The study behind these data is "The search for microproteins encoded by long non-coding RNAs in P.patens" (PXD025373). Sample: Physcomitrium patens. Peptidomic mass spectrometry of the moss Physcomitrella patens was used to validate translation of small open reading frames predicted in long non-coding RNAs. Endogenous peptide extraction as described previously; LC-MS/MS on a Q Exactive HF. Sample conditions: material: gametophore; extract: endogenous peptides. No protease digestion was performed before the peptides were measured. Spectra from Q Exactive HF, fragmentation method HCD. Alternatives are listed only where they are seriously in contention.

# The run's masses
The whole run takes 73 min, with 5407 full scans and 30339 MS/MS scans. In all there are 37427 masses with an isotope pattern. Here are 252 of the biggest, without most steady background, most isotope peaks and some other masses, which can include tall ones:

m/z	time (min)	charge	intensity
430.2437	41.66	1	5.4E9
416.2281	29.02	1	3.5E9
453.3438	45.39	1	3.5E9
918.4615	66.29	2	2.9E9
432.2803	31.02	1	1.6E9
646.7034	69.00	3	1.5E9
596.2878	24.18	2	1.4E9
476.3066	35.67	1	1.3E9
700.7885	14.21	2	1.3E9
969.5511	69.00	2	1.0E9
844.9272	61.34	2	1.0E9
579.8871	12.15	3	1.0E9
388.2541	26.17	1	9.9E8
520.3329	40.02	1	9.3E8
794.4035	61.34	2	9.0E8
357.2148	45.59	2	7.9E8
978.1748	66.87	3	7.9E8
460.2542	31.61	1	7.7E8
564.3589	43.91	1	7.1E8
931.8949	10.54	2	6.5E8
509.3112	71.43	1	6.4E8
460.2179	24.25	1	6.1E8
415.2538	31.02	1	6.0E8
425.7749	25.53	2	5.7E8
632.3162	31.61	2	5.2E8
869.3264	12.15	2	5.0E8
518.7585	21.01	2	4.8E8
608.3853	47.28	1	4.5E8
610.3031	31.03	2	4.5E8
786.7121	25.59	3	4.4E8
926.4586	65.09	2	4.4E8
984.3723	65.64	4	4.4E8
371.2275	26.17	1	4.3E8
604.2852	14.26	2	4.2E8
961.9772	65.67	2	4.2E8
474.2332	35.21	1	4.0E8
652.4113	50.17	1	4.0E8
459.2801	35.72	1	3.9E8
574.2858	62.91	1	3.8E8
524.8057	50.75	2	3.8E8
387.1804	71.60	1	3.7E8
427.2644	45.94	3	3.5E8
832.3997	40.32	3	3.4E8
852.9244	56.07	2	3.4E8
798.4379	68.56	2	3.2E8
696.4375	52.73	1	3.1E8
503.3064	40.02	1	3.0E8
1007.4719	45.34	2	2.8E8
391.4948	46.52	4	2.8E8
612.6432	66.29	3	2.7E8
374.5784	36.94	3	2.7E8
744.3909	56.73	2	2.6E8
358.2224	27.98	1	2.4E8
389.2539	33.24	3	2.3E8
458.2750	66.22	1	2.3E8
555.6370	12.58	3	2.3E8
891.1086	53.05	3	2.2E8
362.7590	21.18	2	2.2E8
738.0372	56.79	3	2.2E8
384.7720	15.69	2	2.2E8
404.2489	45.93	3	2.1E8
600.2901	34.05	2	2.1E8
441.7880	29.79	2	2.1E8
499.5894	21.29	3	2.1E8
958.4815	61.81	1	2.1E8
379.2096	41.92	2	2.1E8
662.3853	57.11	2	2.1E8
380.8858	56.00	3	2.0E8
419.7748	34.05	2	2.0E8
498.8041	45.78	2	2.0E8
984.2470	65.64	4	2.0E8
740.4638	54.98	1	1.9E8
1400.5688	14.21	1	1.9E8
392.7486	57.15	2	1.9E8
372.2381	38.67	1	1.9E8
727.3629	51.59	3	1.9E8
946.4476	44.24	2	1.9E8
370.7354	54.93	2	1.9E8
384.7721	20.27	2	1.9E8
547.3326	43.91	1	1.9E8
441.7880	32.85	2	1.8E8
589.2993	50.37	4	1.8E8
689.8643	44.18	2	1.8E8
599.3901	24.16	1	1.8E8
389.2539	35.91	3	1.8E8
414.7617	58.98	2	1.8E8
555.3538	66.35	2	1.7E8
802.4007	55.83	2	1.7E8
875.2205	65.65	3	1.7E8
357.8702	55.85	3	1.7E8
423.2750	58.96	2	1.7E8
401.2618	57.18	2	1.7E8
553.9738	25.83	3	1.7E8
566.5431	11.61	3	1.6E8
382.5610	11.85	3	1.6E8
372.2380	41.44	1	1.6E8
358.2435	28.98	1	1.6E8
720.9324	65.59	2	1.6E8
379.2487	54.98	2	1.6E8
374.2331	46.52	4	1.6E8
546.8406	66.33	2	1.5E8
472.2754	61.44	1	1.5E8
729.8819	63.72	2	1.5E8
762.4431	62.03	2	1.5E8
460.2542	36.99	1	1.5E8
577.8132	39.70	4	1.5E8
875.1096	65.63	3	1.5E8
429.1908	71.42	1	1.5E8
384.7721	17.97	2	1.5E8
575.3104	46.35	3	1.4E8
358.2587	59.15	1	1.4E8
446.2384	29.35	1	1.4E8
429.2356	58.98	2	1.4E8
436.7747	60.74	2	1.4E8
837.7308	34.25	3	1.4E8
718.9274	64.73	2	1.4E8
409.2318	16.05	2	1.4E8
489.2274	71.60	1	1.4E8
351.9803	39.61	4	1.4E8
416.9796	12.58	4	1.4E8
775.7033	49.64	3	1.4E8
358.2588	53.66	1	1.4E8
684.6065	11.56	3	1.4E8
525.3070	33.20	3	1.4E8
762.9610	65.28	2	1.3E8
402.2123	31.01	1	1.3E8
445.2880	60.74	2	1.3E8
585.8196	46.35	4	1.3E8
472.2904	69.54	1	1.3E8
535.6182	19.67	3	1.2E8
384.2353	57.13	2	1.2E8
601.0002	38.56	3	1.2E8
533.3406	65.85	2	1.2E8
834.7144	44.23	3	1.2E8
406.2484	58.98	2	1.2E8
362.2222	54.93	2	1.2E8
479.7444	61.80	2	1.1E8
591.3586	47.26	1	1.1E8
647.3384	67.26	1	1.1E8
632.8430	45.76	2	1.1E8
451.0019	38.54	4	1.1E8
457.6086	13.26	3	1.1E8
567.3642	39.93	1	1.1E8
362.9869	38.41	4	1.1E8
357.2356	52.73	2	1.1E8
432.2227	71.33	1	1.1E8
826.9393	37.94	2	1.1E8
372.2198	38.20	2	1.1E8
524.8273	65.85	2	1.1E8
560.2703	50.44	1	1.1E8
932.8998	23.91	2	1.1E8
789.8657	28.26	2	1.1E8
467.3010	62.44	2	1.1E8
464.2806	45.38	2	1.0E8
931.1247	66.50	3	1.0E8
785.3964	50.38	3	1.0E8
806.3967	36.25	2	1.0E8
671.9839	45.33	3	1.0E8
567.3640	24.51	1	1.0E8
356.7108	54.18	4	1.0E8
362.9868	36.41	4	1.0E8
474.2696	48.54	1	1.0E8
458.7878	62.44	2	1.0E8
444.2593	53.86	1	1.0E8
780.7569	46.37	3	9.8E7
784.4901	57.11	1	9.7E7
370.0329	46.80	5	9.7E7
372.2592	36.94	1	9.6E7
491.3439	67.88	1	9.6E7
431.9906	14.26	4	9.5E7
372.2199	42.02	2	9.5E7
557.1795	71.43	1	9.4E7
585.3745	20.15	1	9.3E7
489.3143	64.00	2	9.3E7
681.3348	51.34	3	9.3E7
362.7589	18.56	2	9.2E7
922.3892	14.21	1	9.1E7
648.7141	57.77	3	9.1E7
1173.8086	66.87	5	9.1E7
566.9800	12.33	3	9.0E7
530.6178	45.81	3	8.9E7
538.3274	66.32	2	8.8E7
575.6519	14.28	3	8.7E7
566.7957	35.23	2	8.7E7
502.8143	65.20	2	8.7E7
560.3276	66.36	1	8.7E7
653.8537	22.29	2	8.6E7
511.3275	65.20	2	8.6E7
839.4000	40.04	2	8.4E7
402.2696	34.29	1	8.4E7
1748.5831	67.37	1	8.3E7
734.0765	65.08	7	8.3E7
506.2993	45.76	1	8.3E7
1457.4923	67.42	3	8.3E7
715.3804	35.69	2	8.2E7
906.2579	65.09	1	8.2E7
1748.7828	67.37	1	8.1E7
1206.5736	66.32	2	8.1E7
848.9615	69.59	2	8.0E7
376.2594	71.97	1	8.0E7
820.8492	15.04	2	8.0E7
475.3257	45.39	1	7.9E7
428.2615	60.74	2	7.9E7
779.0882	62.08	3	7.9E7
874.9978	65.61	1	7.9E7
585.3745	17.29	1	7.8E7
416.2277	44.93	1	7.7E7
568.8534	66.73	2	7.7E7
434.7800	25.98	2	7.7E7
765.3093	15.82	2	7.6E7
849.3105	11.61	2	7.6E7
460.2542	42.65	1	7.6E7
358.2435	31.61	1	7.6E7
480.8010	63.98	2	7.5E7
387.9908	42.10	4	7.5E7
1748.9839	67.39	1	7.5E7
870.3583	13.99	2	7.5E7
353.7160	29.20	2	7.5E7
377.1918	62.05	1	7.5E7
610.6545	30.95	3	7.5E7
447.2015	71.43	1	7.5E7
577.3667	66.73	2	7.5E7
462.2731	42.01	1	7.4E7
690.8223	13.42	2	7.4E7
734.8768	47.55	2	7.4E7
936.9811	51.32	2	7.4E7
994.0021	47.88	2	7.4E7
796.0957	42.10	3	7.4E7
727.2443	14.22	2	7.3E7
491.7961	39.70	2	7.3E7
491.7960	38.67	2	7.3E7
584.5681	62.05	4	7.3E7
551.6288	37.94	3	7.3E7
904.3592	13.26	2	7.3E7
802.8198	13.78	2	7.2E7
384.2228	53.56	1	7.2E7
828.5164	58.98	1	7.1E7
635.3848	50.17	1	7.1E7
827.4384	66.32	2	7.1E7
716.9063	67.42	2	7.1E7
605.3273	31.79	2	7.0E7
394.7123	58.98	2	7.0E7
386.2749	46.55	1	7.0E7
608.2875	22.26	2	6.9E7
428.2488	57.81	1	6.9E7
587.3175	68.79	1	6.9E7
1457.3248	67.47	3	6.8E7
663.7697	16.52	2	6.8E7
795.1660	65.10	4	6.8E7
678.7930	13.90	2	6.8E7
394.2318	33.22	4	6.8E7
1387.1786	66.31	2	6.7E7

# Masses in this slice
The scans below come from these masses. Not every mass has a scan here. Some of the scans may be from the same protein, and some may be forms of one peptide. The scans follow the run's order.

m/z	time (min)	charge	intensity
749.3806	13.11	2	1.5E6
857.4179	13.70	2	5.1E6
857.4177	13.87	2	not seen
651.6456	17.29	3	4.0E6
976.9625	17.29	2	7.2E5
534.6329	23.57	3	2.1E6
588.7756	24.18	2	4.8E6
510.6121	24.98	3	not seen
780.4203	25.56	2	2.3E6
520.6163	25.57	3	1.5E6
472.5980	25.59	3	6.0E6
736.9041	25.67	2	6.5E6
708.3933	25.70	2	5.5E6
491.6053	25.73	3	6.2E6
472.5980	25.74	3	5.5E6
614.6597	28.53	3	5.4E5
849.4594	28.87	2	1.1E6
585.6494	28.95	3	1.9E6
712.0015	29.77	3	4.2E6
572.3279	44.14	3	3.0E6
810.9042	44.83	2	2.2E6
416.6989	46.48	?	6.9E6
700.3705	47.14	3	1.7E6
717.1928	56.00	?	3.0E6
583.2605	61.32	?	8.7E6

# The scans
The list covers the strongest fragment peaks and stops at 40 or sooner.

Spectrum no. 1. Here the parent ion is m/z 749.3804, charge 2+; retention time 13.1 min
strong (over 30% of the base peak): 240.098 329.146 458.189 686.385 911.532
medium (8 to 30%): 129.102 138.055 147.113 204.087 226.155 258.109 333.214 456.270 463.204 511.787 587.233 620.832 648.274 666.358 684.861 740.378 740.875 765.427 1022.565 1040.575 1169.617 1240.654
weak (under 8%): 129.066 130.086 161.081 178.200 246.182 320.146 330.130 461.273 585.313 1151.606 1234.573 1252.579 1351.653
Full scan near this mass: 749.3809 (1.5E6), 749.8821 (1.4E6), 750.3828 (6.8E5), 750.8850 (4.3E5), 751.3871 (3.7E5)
Candidates:
1. [Acetyl]-SQAEEPKPQQSVK [99%]
Annotated peaks: 129.102 (y1-H2O+), 130.086 (y1-NH3+), 147.113 (y1+), 226.155 (internal-PK), 240.098 (b2-H2O+), 246.182 (y2+), 258.109 (b2+), 329.146 (b3+), 330.130 (internal-AEE), 333.214 (y3+), 456.270 (y8++), 458.189 (b4+), 461.273 (y4+), 511.787 (y9-H2O++), 585.313 (y10++), 587.233 (b5+), 620.832 (y11++), 666.358 (internal-PKPQQS), 684.861 (y12++), 686.385 (y6+), 740.378 (precursor-H2O++), 740.875 (precursor-NH3++), 911.532 (y8+), 1022.565 (y9-H2O+), 1040.575 (y9+), 1151.606 (y10-H2O+), 1169.617 (y10+), 1234.573 (b11-H2O+), 1240.654 (y11+), 1252.579 (b11+), 1351.653 (b12+)

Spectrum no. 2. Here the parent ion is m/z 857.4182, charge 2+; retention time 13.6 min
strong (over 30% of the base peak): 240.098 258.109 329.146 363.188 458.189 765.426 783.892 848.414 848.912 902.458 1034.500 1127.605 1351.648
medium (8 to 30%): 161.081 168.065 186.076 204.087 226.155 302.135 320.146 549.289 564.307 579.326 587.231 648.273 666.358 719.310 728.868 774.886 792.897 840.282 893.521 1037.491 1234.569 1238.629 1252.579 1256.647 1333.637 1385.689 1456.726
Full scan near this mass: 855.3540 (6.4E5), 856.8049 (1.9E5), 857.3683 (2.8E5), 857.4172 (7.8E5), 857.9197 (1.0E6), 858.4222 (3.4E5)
Against scan 1, this peptide measures about 216.08 Da heavier. The peaks in common include scan 1's b2+, b3+, b4+, b5+, b11+ and b12+. Moved by the same mass, divided by the ion's charge: scan 1's y1+ to 363.188 (y3+ here), y3+ to 549.289 (y5+ here), y6+ to 902.458 (y8+ here), y8+ to 1127.605 (y10+ here), y8++ to 564.307 (y10++ here).
Candidates:
1. [Acetyl]-SQAEEPKPQQSVKSE [99%]
Annotated peaks: 226.155 (internal-PK), 240.098 (b2-H2O+), 258.109 (b2+), 329.146 (b3+), 363.188 (y3+), 458.189 (b4+), 549.289 (y5+), 564.307 (y10++), 579.326 (internal-PKPQQ), 587.231 (b5+), 666.358 (internal-PKPQQS), 728.868 (y13++), 774.886 (b14-H2O++), 783.892 (b14++), 792.897 (y14++), 848.414 (precursor-H2O++), 848.912 (precursor-NH3++), 902.458 (y8+), 1037.491 (b9+), 1127.605 (y10+), 1234.569 (b11-H2O+), 1238.629 (y11-H2O+), 1252.579 (b11+), 1256.647 (y11+), 1333.637 (b12-H2O+), 1351.648 (b12+), 1385.689 (y12+), 1456.726 (y13+)

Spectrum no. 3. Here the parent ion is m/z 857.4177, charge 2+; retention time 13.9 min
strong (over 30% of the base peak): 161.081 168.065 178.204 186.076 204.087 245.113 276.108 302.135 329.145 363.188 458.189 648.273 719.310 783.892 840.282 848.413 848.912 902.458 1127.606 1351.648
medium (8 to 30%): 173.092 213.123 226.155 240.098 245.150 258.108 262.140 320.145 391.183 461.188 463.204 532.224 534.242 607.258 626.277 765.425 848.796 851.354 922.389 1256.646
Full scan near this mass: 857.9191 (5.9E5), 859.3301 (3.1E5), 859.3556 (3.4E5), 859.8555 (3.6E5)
The same precursor as scan 2 and at about the same time. Recurring here: that scan's b3+, b4+, b12+, b14++, y3+, y8+, y10+ and y11+.
Candidates:
1. [Acetyl]-SQAEEPKPQQSVKSE [99%]
Annotated peaks: 240.098 (b2-H2O+), 258.108 (b2+), 329.145 (b3+), 363.188 (y3+), 458.189 (b4+), 783.892 (b14++), 848.413 (precursor-H2O++), 848.912 (precursor-NH3++), 902.458 (y8+), 1127.606 (y10+), 1256.646 (y11+), 1351.648 (b12+)

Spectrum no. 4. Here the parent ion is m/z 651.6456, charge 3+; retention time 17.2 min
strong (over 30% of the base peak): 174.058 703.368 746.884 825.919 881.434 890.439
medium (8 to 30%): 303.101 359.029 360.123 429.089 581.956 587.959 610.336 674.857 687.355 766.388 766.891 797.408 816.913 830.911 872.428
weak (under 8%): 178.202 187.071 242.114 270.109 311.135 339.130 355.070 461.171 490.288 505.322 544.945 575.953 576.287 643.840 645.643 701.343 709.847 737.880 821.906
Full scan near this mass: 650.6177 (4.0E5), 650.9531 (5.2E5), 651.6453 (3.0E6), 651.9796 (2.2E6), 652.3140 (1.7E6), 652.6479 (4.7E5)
Candidates:
1. [Acetyl]-MEGTSGESETQRKKELT [99%]
Annotated peaks: 174.058 (b1+), 187.071 (internal-EG), 303.101 (b2+), 360.123 (b3+), 461.171 (b4+), 490.288 (y4+), 610.336 (y10++), 645.643 (precursor-H2O+++), 674.857 (y11++), 703.368 (y12++), 737.880 (y13-H2O++), 746.884 (y13++), 797.408 (y14++), 816.913 (y15-H2O++), 825.919 (y15++), 881.434 (y16-H2O++), 890.439 (y16++)

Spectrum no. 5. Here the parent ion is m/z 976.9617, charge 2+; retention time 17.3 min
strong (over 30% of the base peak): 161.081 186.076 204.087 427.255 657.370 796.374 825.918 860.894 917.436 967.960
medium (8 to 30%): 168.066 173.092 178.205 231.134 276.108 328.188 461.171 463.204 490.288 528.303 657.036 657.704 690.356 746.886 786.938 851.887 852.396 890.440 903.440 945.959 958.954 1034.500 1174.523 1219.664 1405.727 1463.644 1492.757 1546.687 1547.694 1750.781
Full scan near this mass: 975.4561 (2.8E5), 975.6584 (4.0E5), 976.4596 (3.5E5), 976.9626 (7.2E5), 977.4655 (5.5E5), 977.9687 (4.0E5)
The same neutral mass as scan 4, in a different charge state and at about the same time. Recurring here: that scan's b4+, y4+, y13++, y15++ and y16++.
Candidates:
1. [Acetyl]-MEGTSGESETQRKKELT [99%]
Annotated peaks: 461.171 (b4+), 490.288 (y4+), 746.886 (y13++), 796.374 (b14++), 825.918 (y15++), 851.887 (b15-H2O++), 852.396 (b15-H2O++ 13C), 860.894 (b15++), 890.440 (y16++), 917.436 (b16++), 967.960 (precursor-H2O++), 1219.664 (y10+), 1405.727 (y12+), 1463.644 (b13+), 1492.757 (y13+)

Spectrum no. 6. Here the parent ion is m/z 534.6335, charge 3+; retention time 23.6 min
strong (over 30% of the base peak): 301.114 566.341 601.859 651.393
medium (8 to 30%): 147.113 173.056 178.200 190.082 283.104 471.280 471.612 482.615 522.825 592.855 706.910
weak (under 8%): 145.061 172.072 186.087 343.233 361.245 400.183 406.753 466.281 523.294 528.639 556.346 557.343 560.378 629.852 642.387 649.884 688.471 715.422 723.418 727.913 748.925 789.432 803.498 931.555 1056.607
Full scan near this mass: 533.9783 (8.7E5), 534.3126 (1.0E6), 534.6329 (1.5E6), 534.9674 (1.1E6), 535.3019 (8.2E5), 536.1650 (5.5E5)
Candidates:
1. DGQVASLQDKAKTLK [99%]
Annotated peaks: 145.061 (a2+), 147.113 (y1+), 173.056 (b2+), 186.087 (internal-GQ), 283.104 (b3-H2O+), 301.114 (b3+), 343.233 (y3-H2O+), 361.245 (y3+), 400.183 (b4+), 466.281 (y8++), 522.825 (y9++), 560.378 (y5+), 566.341 (y10++), 592.855 (y11-H2O++), 601.859 (y11++), 642.387 (y12-H2O++), 651.393 (y12++), 688.471 (y6+), 706.910 (y13-NH3++), 715.422 (y13++), 803.498 (y7+), 931.555 (y8+)

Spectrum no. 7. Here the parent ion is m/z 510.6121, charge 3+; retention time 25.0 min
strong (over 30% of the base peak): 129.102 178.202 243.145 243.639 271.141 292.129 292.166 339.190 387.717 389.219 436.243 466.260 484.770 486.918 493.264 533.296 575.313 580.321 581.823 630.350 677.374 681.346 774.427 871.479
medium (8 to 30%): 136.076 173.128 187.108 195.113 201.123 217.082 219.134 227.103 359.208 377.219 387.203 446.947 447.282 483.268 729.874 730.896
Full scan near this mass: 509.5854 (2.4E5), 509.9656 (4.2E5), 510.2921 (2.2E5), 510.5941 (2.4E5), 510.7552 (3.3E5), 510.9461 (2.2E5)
Candidates:
1. GGGVPPPPPPPPPPRGG [99%]
Annotated peaks: 243.145 (a4+), 271.141 (b4+), 292.166 (internal-PPP), 339.190 (y7++), 387.717 (y8++), 389.219 (internal-PPPP), 436.243 (y9++), 483.268 (y5+), 484.770 (y10++), 533.296 (y11++), 580.321 (y6+), 581.823 (y12++), 630.350 (y13++), 677.374 (y7+), 774.427 (y8+), 871.479 (y9+)

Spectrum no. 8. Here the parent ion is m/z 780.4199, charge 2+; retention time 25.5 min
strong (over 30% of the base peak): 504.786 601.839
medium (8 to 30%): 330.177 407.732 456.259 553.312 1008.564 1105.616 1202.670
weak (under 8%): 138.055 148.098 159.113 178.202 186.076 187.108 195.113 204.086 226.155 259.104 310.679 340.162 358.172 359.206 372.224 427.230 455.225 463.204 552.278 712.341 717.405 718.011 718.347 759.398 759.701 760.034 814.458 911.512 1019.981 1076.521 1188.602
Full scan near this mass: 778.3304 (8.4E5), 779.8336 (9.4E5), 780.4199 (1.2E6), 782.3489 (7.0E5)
Candidates:
1. SGGGVPPPPPPPPPPRG [90%]
Annotated peaks: 195.113 (internal-PP), 259.104 (b4+), 330.177 (a5+), 340.162 (b5-H2O+), 358.172 (b5+), 407.732 (y8++), 427.230 (a6+), 455.225 (b6+), 456.259 (y9++), 504.786 (y10++), 552.278 (b7+), 553.312 (y11++), 601.839 (y12++), 717.405 (y7+), 814.458 (y8+), 911.512 (y9+), 1008.564 (y10+), 1105.616 (y11+), 1202.670 (y12+)

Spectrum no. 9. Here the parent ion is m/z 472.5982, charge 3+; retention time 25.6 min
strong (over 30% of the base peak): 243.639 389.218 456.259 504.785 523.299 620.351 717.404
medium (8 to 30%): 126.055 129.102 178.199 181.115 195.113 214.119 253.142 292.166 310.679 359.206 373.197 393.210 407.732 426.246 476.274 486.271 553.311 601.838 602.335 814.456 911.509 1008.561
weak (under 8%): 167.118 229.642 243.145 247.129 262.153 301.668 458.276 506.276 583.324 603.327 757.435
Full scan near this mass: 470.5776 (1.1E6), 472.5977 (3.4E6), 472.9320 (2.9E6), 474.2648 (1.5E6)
Relative to scan 8, this peptide measures about 144.05 Da lighter. The peaks in common include scan 8's y8+, y8++, y9+, y9++, y10+, y10++, y11++ and y12++. Shifted by that mass: scan 8's b5+ to 214.119 (b3+ here).
Candidates:
1. GGVPPPPPPPPPPRG [99%]
Annotated peaks: 167.118 (internal-PP-CO), 195.113 (internal-PP), 214.119 (b3+), 262.153 (y5++), 292.166 (internal-PPP), 310.679 (y6++), 359.206 (y7++), 389.218 (internal-PPPP), 407.732 (y8++), 426.246 (y4+), 456.259 (y9++), 486.271 (internal-PPPPP), 504.785 (y10++), 506.276 (y5-NH3+), 523.299 (y5+), 553.311 (y11++), 583.324 (internal-PPPPPP), 601.838 (y12++), 602.335 (b7+), 603.327 (y6-NH3+), 620.351 (y6+), 717.404 (y7+), 814.456 (y8+), 911.509 (y9+), 1008.561 (y10+)

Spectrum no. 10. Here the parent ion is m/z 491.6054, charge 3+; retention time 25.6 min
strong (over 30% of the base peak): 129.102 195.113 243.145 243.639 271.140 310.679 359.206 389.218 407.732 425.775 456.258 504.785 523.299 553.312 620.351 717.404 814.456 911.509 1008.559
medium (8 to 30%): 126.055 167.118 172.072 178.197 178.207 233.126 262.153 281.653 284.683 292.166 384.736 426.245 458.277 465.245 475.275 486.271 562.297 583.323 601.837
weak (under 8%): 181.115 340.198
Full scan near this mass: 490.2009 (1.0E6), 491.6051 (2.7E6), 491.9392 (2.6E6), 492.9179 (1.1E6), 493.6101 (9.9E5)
Relative to scan 7, this peptide measures about 57.02 Da lighter. Recurring here: that scan's b4+. Moved by the same mass, divided by the ion's charge: that scan's y5+ to 426.245 (y4+ here), y6+ to 523.299 (y5+ here), y7+ to 620.351 (y6+ here), y7++ to 310.679 (y6++ here), y8+ to 717.404 (y7+ here).
Candidates:
1. GGGVPPPPPPPPPPRG [99%]
Annotated peaks: 167.118 (internal-PP-CO), 172.072 (b3+), 195.113 (internal-PP), 243.145 (a4+), 262.153 (y5++), 271.140 (b4+), 292.166 (internal-PPP), 310.679 (y6++), 359.206 (y7++), 389.218 (internal-PPPP), 407.732 (y8++), 426.245 (y4+), 456.258 (y9++), 465.245 (b6+), 486.271 (internal-PPPPP), 504.785 (y10++), 523.299 (y5+), 553.312 (y11++), 562.297 (b7+), 583.323 (internal-PPPPPP), 601.837 (y12++), 620.351 (y6+), 717.404 (y7+), 814.456 (y8+), 911.509 (y9+), 1008.559 (y10+)

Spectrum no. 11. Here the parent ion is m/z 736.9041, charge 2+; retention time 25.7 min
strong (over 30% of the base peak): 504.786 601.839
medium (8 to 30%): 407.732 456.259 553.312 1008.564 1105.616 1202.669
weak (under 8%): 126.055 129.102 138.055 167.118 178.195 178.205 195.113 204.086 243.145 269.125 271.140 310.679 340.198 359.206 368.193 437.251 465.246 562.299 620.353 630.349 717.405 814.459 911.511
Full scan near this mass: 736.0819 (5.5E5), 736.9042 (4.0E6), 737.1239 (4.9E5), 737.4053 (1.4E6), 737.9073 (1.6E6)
Same neutral mass as scan 10, at another charge and at about the same time. The peaks in common include scan 10's y8+, y8++, y9+, y9++, y10+, y10++, y11++ and y12++.
Candidates:
1. GGGVPPPPPPPPPPRG [90%]
Annotated peaks: 167.118 (internal-PP-CO), 195.113 (internal-PP), 243.145 (a4+), 271.140 (b4+), 340.198 (a5+), 368.193 (b5+), 407.732 (y8++), 437.251 (a6+), 456.259 (y9++), 465.246 (b6+), 504.786 (y10++), 553.312 (y11++), 562.299 (b7+), 601.839 (y12++), 620.353 (y6+), 717.405 (y7+), 814.459 (y8+), 911.511 (y9+), 1008.564 (y10+), 1105.616 (y11+), 1202.669 (y12+)

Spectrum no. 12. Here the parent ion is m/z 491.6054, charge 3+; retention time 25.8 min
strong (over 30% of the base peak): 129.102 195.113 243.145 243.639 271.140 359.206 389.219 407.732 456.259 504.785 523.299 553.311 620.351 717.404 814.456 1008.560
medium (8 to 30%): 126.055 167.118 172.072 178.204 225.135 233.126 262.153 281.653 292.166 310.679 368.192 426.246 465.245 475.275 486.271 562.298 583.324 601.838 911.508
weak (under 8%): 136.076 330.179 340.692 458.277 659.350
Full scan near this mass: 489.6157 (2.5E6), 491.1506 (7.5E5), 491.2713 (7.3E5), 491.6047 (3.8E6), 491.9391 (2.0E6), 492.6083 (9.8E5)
Same precursor as scan 10 and at about the same time. Shared peaks include that scan's y8+, y8++, y9+, y9++, y10+, y10++, y11++ and y12++.
Candidates:
1. GGGVPPPPPPPPPPRG [99%]
Annotated peaks: 167.118 (internal-PP-CO), 172.072 (b3+), 195.113 (internal-PP), 243.145 (a4+), 262.153 (y5++), 271.140 (b4+), 292.166 (internal-PPP), 310.679 (y6++), 359.206 (y7++), 368.192 (b5+), 389.219 (internal-PPPP), 407.732 (y8++), 426.246 (y4+), 456.259 (y9++), 465.245 (b6+), 486.271 (internal-PPPPP), 504.785 (y10++), 523.299 (y5+), 553.311 (y11++), 562.298 (b7+), 583.324 (internal-PPPPPP), 601.838 (y12++), 620.351 (y6+), 659.350 (b8+), 717.404 (y7+), 814.456 (y8+), 911.508 (y9+), 1008.560 (y10+)

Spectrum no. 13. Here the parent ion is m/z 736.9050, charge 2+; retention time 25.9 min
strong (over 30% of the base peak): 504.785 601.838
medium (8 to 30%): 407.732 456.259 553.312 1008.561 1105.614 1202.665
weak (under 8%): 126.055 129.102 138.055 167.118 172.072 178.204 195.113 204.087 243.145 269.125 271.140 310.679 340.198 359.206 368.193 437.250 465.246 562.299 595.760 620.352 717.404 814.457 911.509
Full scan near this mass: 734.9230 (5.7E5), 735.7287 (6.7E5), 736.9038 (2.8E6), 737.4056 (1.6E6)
Same neutral mass as scan 10, in a different charge state and at about the same time. Shared peaks include that scan's y8+, y8++, y9+, y9++, y10+, y10++, y11++ and y12++.
Candidates:
1. GGGVPPPPPPPPPPRG [99%]
Annotated peaks: 167.118 (internal-PP-CO), 172.072 (b3+), 195.113 (internal-PP), 243.145 (a4+), 271.140 (b4+), 340.198 (a5+), 368.193 (b5+), 407.732 (y8++), 437.250 (a6+), 456.259 (y9++), 465.246 (b6+), 504.785 (y10++), 553.312 (y11++), 562.299 (b7+), 601.838 (y12++), 620.352 (y6+), 717.404 (y7+), 814.457 (y8+), 911.509 (y9+), 1008.561 (y10+), 1105.614 (y11+), 1202.665 (y12+)

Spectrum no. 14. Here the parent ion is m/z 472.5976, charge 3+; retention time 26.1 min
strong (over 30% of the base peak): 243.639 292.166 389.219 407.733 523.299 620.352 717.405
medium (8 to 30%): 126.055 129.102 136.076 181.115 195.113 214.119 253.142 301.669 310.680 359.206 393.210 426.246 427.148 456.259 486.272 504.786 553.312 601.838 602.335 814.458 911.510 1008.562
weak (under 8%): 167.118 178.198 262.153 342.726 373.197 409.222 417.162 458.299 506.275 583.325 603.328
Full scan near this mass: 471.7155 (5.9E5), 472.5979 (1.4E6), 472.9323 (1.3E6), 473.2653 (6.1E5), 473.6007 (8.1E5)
Same precursor as scan 9 and at about the same time. Shared peaks include scan 9's y8+, y8++, y9+, y9++, y10+, y10++, y11++ and y12++.
Candidates:
1. GGVPPPPPPPPPPRG [99%]
Annotated peaks: 167.118 (internal-PP-CO), 195.113 (internal-PP), 214.119 (b3+), 262.153 (y5++), 292.166 (internal-PPP), 310.680 (y6++), 359.206 (y7++), 389.219 (internal-PPPP), 407.733 (y8++), 409.222 (y4-NH3+), 426.246 (y4+), 456.259 (y9++), 486.272 (internal-PPPPP), 504.786 (y10++), 506.275 (y5-NH3+), 523.299 (y5+), 553.312 (y11++), 583.325 (internal-PPPPPP), 601.838 (y12++), 602.335 (b7+), 603.328 (y6-NH3+), 620.352 (y6+), 717.405 (y7+), 814.458 (y8+), 911.510 (y9+), 1008.562 (y10+)

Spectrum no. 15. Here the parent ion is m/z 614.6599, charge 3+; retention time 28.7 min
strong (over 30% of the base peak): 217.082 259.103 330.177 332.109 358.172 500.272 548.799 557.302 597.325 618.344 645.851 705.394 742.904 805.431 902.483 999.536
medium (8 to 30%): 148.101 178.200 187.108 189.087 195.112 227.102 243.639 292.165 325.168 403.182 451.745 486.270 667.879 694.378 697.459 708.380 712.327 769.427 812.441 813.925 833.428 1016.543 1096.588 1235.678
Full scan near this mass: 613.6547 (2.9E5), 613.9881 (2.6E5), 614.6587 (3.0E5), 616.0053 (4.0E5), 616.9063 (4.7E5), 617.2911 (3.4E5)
Compared with scan 8, this peptide measures about 282.13 Da heavier. Recurring here: scan 8's b4+ and b5+. Moved by the same mass, divided by the ion's charge: scan 8's y7+ to 999.536 (y11+ here), y8+ to 1096.588 (y12+ here), y8++ to 548.799 (y12++ here), y9++ to 597.325 (y13++ here), y10++ to 645.851 (y14++ here).
Candidates:
1. SGGGVPPPPPPPPPPRGGPGA [99%]
Annotated peaks: 195.112 (internal-PP), 259.103 (b4+), 292.165 (internal-PPP), 330.177 (a5+), 358.172 (b5+), 451.745 (y10++), 486.270 (internal-PPPPP), 500.272 (y11++), 548.799 (y12++), 597.325 (y13++), 645.851 (y14++), 694.378 (y15++), 708.380 (y8+), 742.904 (b16++), 805.431 (y9+), 812.441 (y18-NH3++), 902.483 (y10+), 999.536 (y11+), 1096.588 (y12+)

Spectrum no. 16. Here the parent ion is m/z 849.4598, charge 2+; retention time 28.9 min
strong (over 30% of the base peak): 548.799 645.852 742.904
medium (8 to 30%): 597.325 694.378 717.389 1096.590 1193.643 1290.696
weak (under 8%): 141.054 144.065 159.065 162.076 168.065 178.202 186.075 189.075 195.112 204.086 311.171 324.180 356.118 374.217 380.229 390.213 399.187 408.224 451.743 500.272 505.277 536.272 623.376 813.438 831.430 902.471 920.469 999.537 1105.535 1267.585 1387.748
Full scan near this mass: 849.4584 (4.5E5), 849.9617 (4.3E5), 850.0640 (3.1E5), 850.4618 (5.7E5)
Candidates:
1. VGGPPPPPPPPGAPRPGGP [75%]
2. GGVPPPPPPPPPPRGGPGA [15%]
The fragments do not clearly separate these candidates.
Annotated peaks, taking the likeliest candidate: 195.112 (internal-PP), 311.171 (b4+), 380.229 (a5+), 390.213 (b5-H2O+), 408.224 (b5+), 451.743 (y10++), 500.272 (y11++), 505.277 (b6+), 548.799 (y12++), 597.325 (y13++), 645.852 (y14++), 694.378 (y15++), 742.904 (y16++), 999.537 (y11+), 1096.590 (y12+), 1193.643 (y13+), 1290.696 (y14+), 1387.748 (y15+)

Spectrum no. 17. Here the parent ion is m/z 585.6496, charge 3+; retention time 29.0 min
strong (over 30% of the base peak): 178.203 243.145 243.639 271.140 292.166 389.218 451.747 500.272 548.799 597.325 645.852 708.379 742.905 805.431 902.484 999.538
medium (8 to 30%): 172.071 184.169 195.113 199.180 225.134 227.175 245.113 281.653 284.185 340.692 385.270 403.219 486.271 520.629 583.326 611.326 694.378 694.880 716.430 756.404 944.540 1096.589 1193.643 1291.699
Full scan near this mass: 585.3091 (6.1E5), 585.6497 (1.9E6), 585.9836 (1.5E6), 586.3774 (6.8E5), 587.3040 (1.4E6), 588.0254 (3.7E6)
Compared with scan 15, this peptide measures about 87.03 Da lighter. Recurring here: scan 15's y10++, y11+, y11++, y12+, y12++, y13++, y14++ and y15++. Shifted by that mass: that scan's b4+ to 172.071 (b3+ here), b5+ to 271.140 (b4+ here).
Candidates:
1. GGGVPPPPPPPPPPRGGPGA [99%]
Annotated peaks: 172.071 (b3+), 195.113 (internal-PP), 243.145 (a4+), 271.140 (b4+), 292.166 (internal-PPP), 389.218 (internal-PPPP), 403.219 (y9++), 451.747 (y10++), 486.271 (internal-PPPPP), 500.272 (y11++), 548.799 (y12++), 583.326 (internal-PPPPPP), 597.325 (y13++), 611.326 (y7+), 645.852 (y14++), 694.378 (y15++), 694.880 (y15++ 13C), 708.379 (y8+), 742.905 (y16++), 756.404 (b9+), 805.431 (y9+), 902.484 (y10+), 999.538 (y11+), 1096.589 (y12+), 1193.643 (y13+)

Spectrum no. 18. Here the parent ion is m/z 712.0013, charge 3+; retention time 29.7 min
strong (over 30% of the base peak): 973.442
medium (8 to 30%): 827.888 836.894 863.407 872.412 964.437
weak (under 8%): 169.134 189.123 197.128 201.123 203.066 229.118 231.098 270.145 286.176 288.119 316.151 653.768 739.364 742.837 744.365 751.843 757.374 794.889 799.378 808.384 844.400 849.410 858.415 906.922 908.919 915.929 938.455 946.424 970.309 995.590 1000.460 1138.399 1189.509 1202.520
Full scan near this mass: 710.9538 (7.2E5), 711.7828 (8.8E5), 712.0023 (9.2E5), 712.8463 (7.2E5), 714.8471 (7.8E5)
Candidates:
1. TTTSTTSTTSTTSISPSTSPST [45%]
2. DEISADIQTWLDDLTDNAV [20%]
The fragments do not clearly separate these candidates.
Annotated peaks, taking the likeliest candidate: 858.415 (y9-H2O+)

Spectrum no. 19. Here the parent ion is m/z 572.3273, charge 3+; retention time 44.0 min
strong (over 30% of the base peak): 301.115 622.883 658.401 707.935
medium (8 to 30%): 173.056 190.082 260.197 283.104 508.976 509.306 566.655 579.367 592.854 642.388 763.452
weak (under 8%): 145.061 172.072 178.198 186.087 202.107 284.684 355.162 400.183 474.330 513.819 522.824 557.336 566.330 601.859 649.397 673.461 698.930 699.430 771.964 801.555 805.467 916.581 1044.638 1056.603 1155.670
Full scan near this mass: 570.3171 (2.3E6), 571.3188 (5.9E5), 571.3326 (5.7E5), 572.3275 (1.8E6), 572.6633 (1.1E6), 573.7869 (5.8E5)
Compared with scan 6, the neutral mass is about 113.08 Da heavier. Recurring here: that scan's b2+, b3+ and b4+. Moved by the same mass: that scan's y1+ to 260.197 (y2+ here), y3+ to 474.330 (y4+ here), y5+ to 673.461 (y6+ here), y6+ to 801.555 (y7+ here), y7+ to 916.581 (y8+ here).
Candidates:
1. DGQVASLQDKAKTLKL [99%]
Annotated peaks: 145.061 (a2+), 173.056 (b2+), 186.087 (internal-GQ), 260.197 (y2+), 283.104 (b3-H2O+), 301.115 (b3+), 400.183 (b4+), 474.330 (y4+), 513.819 (y9-H2O++), 522.824 (y9++), 566.330 (precursor-H2O+++), 566.655 (precursor-NH3+++), 579.367 (y10++), 622.883 (y11++), 649.397 (y12-H2O++), 658.401 (y12++), 673.461 (y6+), 698.930 (y13-H2O++), 699.430 (y13-H2O++ 13C), 707.935 (y13++), 763.452 (y14-NH3++), 771.964 (y14++), 801.555 (y7+), 916.581 (y8+), 1044.638 (y9+)

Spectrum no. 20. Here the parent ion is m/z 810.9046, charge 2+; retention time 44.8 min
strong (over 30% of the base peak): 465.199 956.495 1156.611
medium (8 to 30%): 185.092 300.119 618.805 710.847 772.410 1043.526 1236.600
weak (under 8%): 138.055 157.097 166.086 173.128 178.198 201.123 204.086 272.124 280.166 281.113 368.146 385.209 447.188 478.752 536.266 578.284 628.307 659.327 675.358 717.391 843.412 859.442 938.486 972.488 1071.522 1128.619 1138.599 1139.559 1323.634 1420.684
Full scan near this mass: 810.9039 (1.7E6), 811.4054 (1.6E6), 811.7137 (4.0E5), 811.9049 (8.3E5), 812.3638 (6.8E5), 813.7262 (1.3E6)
Candidates:
1. ISPSPPAGHQAIPSDF [99%]
Annotated peaks: 157.097 (internal-SP-CO), 166.086 (y1+), 173.128 (a2+), 185.092 (internal-SP), 201.123 (b2+), 272.124 (internal-SPS), 280.166 (b3-H2O+), 281.113 (y2+), 300.119 (internal-PSD), 368.146 (y3+), 385.209 (b4+), 447.188 (y4-H2O+), 465.199 (y4+), 578.284 (y5+), 618.805 (y12++), 710.847 (y14++), 972.488 (b10+), 1043.526 (b11+), 1128.619 (a12+), 1138.599 (b12-H2O+), 1139.559 (y11+), 1156.611 (b12+), 1236.600 (y12+), 1323.634 (y13+), 1420.684 (y14+)

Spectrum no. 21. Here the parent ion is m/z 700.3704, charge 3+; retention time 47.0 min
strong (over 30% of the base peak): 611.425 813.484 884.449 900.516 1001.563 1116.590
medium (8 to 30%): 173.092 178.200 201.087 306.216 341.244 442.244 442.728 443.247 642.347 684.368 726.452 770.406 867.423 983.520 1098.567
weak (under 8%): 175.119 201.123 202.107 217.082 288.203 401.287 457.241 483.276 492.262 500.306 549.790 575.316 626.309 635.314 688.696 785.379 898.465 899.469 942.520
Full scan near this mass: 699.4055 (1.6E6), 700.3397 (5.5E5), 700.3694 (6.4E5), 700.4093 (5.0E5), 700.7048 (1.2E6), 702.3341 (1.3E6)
Candidates:
1. AEIKEAGANVDTSSDPLLLR [99%]
Annotated peaks: 173.092 (a2+), 175.119 (y1+), 201.087 (b2+), 217.082 (internal-DT), 288.203 (y2+), 306.216 (y5++), 401.287 (y3+), 442.244 (y8-NH3++), 442.728 (b9++), 492.262 (b10++), 549.790 (y10-H2O++), 611.425 (y5+), 642.347 (b6+), 726.452 (y6+), 770.406 (b8+), 813.484 (y7+), 867.423 (b9-NH3+), 884.449 (b9+), 900.516 (y8+), 983.520 (b10+), 1001.563 (y9+), 1116.590 (y10+)

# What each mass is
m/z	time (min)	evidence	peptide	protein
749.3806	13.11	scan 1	[Acetyl]-SQAEEPKPQQSVK	Uncharacterized protein (A0A2K1JQV6)
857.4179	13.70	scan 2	[Acetyl]-SQAEEPKPQQSVKSE	Uncharacterized protein (A0A2K1JQV6)
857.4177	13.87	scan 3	[Acetyl]-SQAEEPKPQQSVKSE	Uncharacterized protein (A0A2K1JQV6)
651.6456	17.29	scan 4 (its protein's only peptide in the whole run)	[Acetyl]-MEGTSGESETQRKKELT	HotDog ACOT-type domain-containing protein (A0A2K1KLC9) (rests on one peptide)
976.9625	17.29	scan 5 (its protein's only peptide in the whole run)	[Acetyl]-MEGTSGESETQRKKELT	HotDog ACOT-type domain-containing protein (A0A2K1KLC9) (rests on one peptide)
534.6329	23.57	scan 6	DGQVASLQDKAKTLK	NADP-dependent oxidoreductase domain-containing protein (A0A2K1JC75)
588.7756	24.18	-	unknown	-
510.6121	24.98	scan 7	GGGVPPPPPPPPPPRGG	Chloroplast unusual positioning 1B (A0A7I4B2K3)
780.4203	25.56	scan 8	SGGGVPPPPPPPPPPRG	Chloroplast unusual positioning 1B (A0A7I4B2K3)
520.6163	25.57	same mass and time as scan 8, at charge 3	SGGGVPPPPPPPPPPRG	Chloroplast unusual positioning 1B (A0A7I4B2K3)
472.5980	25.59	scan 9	GGVPPPPPPPPPPRG	Chloroplast unusual positioning 1B (A0A7I4B2K3)
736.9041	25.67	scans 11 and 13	GGGVPPPPPPPPPPRG	Chloroplast unusual positioning 1B (A0A7I4B2K3)
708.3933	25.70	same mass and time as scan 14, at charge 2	GGVPPPPPPPPPPRG	Chloroplast unusual positioning 1B (A0A7I4B2K3)
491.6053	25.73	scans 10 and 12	GGGVPPPPPPPPPPRG	Chloroplast unusual positioning 1B (A0A7I4B2K3)
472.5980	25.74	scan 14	GGVPPPPPPPPPPRG	Chloroplast unusual positioning 1B (A0A7I4B2K3)
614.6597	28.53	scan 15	SGGGVPPPPPPPPPPRGGPGA	Chloroplast unusual positioning 1B (A0A7I4B2K3)
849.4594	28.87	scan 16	VGGPPPPPPPPGAPRPGGP (uncertain)	-
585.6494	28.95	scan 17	GGGVPPPPPPPPPPRGGPGA	Chloroplast unusual positioning 1B (A0A7I4B2K3)
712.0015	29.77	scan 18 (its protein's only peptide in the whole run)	TTTSTTSTTSTTSISPSTSPST (only a guess)	Uncharacterized protein (A0A2K1L6Q7), if the peptide is right (rests on one peptide)
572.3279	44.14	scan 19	DGQVASLQDKAKTLKL	NADP-dependent oxidoreductase domain-containing protein (A0A2K1JC75)
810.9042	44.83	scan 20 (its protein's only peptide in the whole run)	ISPSPPAGHQAIPSDF	Uncharacterized protein (A9SPQ2) (rests on one peptide)
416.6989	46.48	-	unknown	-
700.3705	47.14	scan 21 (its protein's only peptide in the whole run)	AEIKEAGANVDTSSDPLLLR	Uroporphyrinogen decarboxylase (A0A2K1K7K0) (rests on one peptide)
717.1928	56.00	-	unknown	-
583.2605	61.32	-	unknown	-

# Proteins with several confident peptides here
- Scans 1, 2 and 3: 2 peptides of Uncharacterized protein (LOC112289171, A0A2K1JQV6). These scans cover residues 2-16 of its 97 residues.
- Scans 6 and 19: 2 peptides of NADP-dependent oxidoreductase domain-containing protein (LOC112292578, A0A2K1JC75). These scans cover residues 352-367 of its 367 residues.
- Scans 7, 8, 9, 10, 11, 12, 13, 14, 15 and 17: 6 peptides of Chloroplast unusual positioning 1B (LOC112292149, A0A7I4B2K3). These scans cover residues 805-825 of its 1131 residues.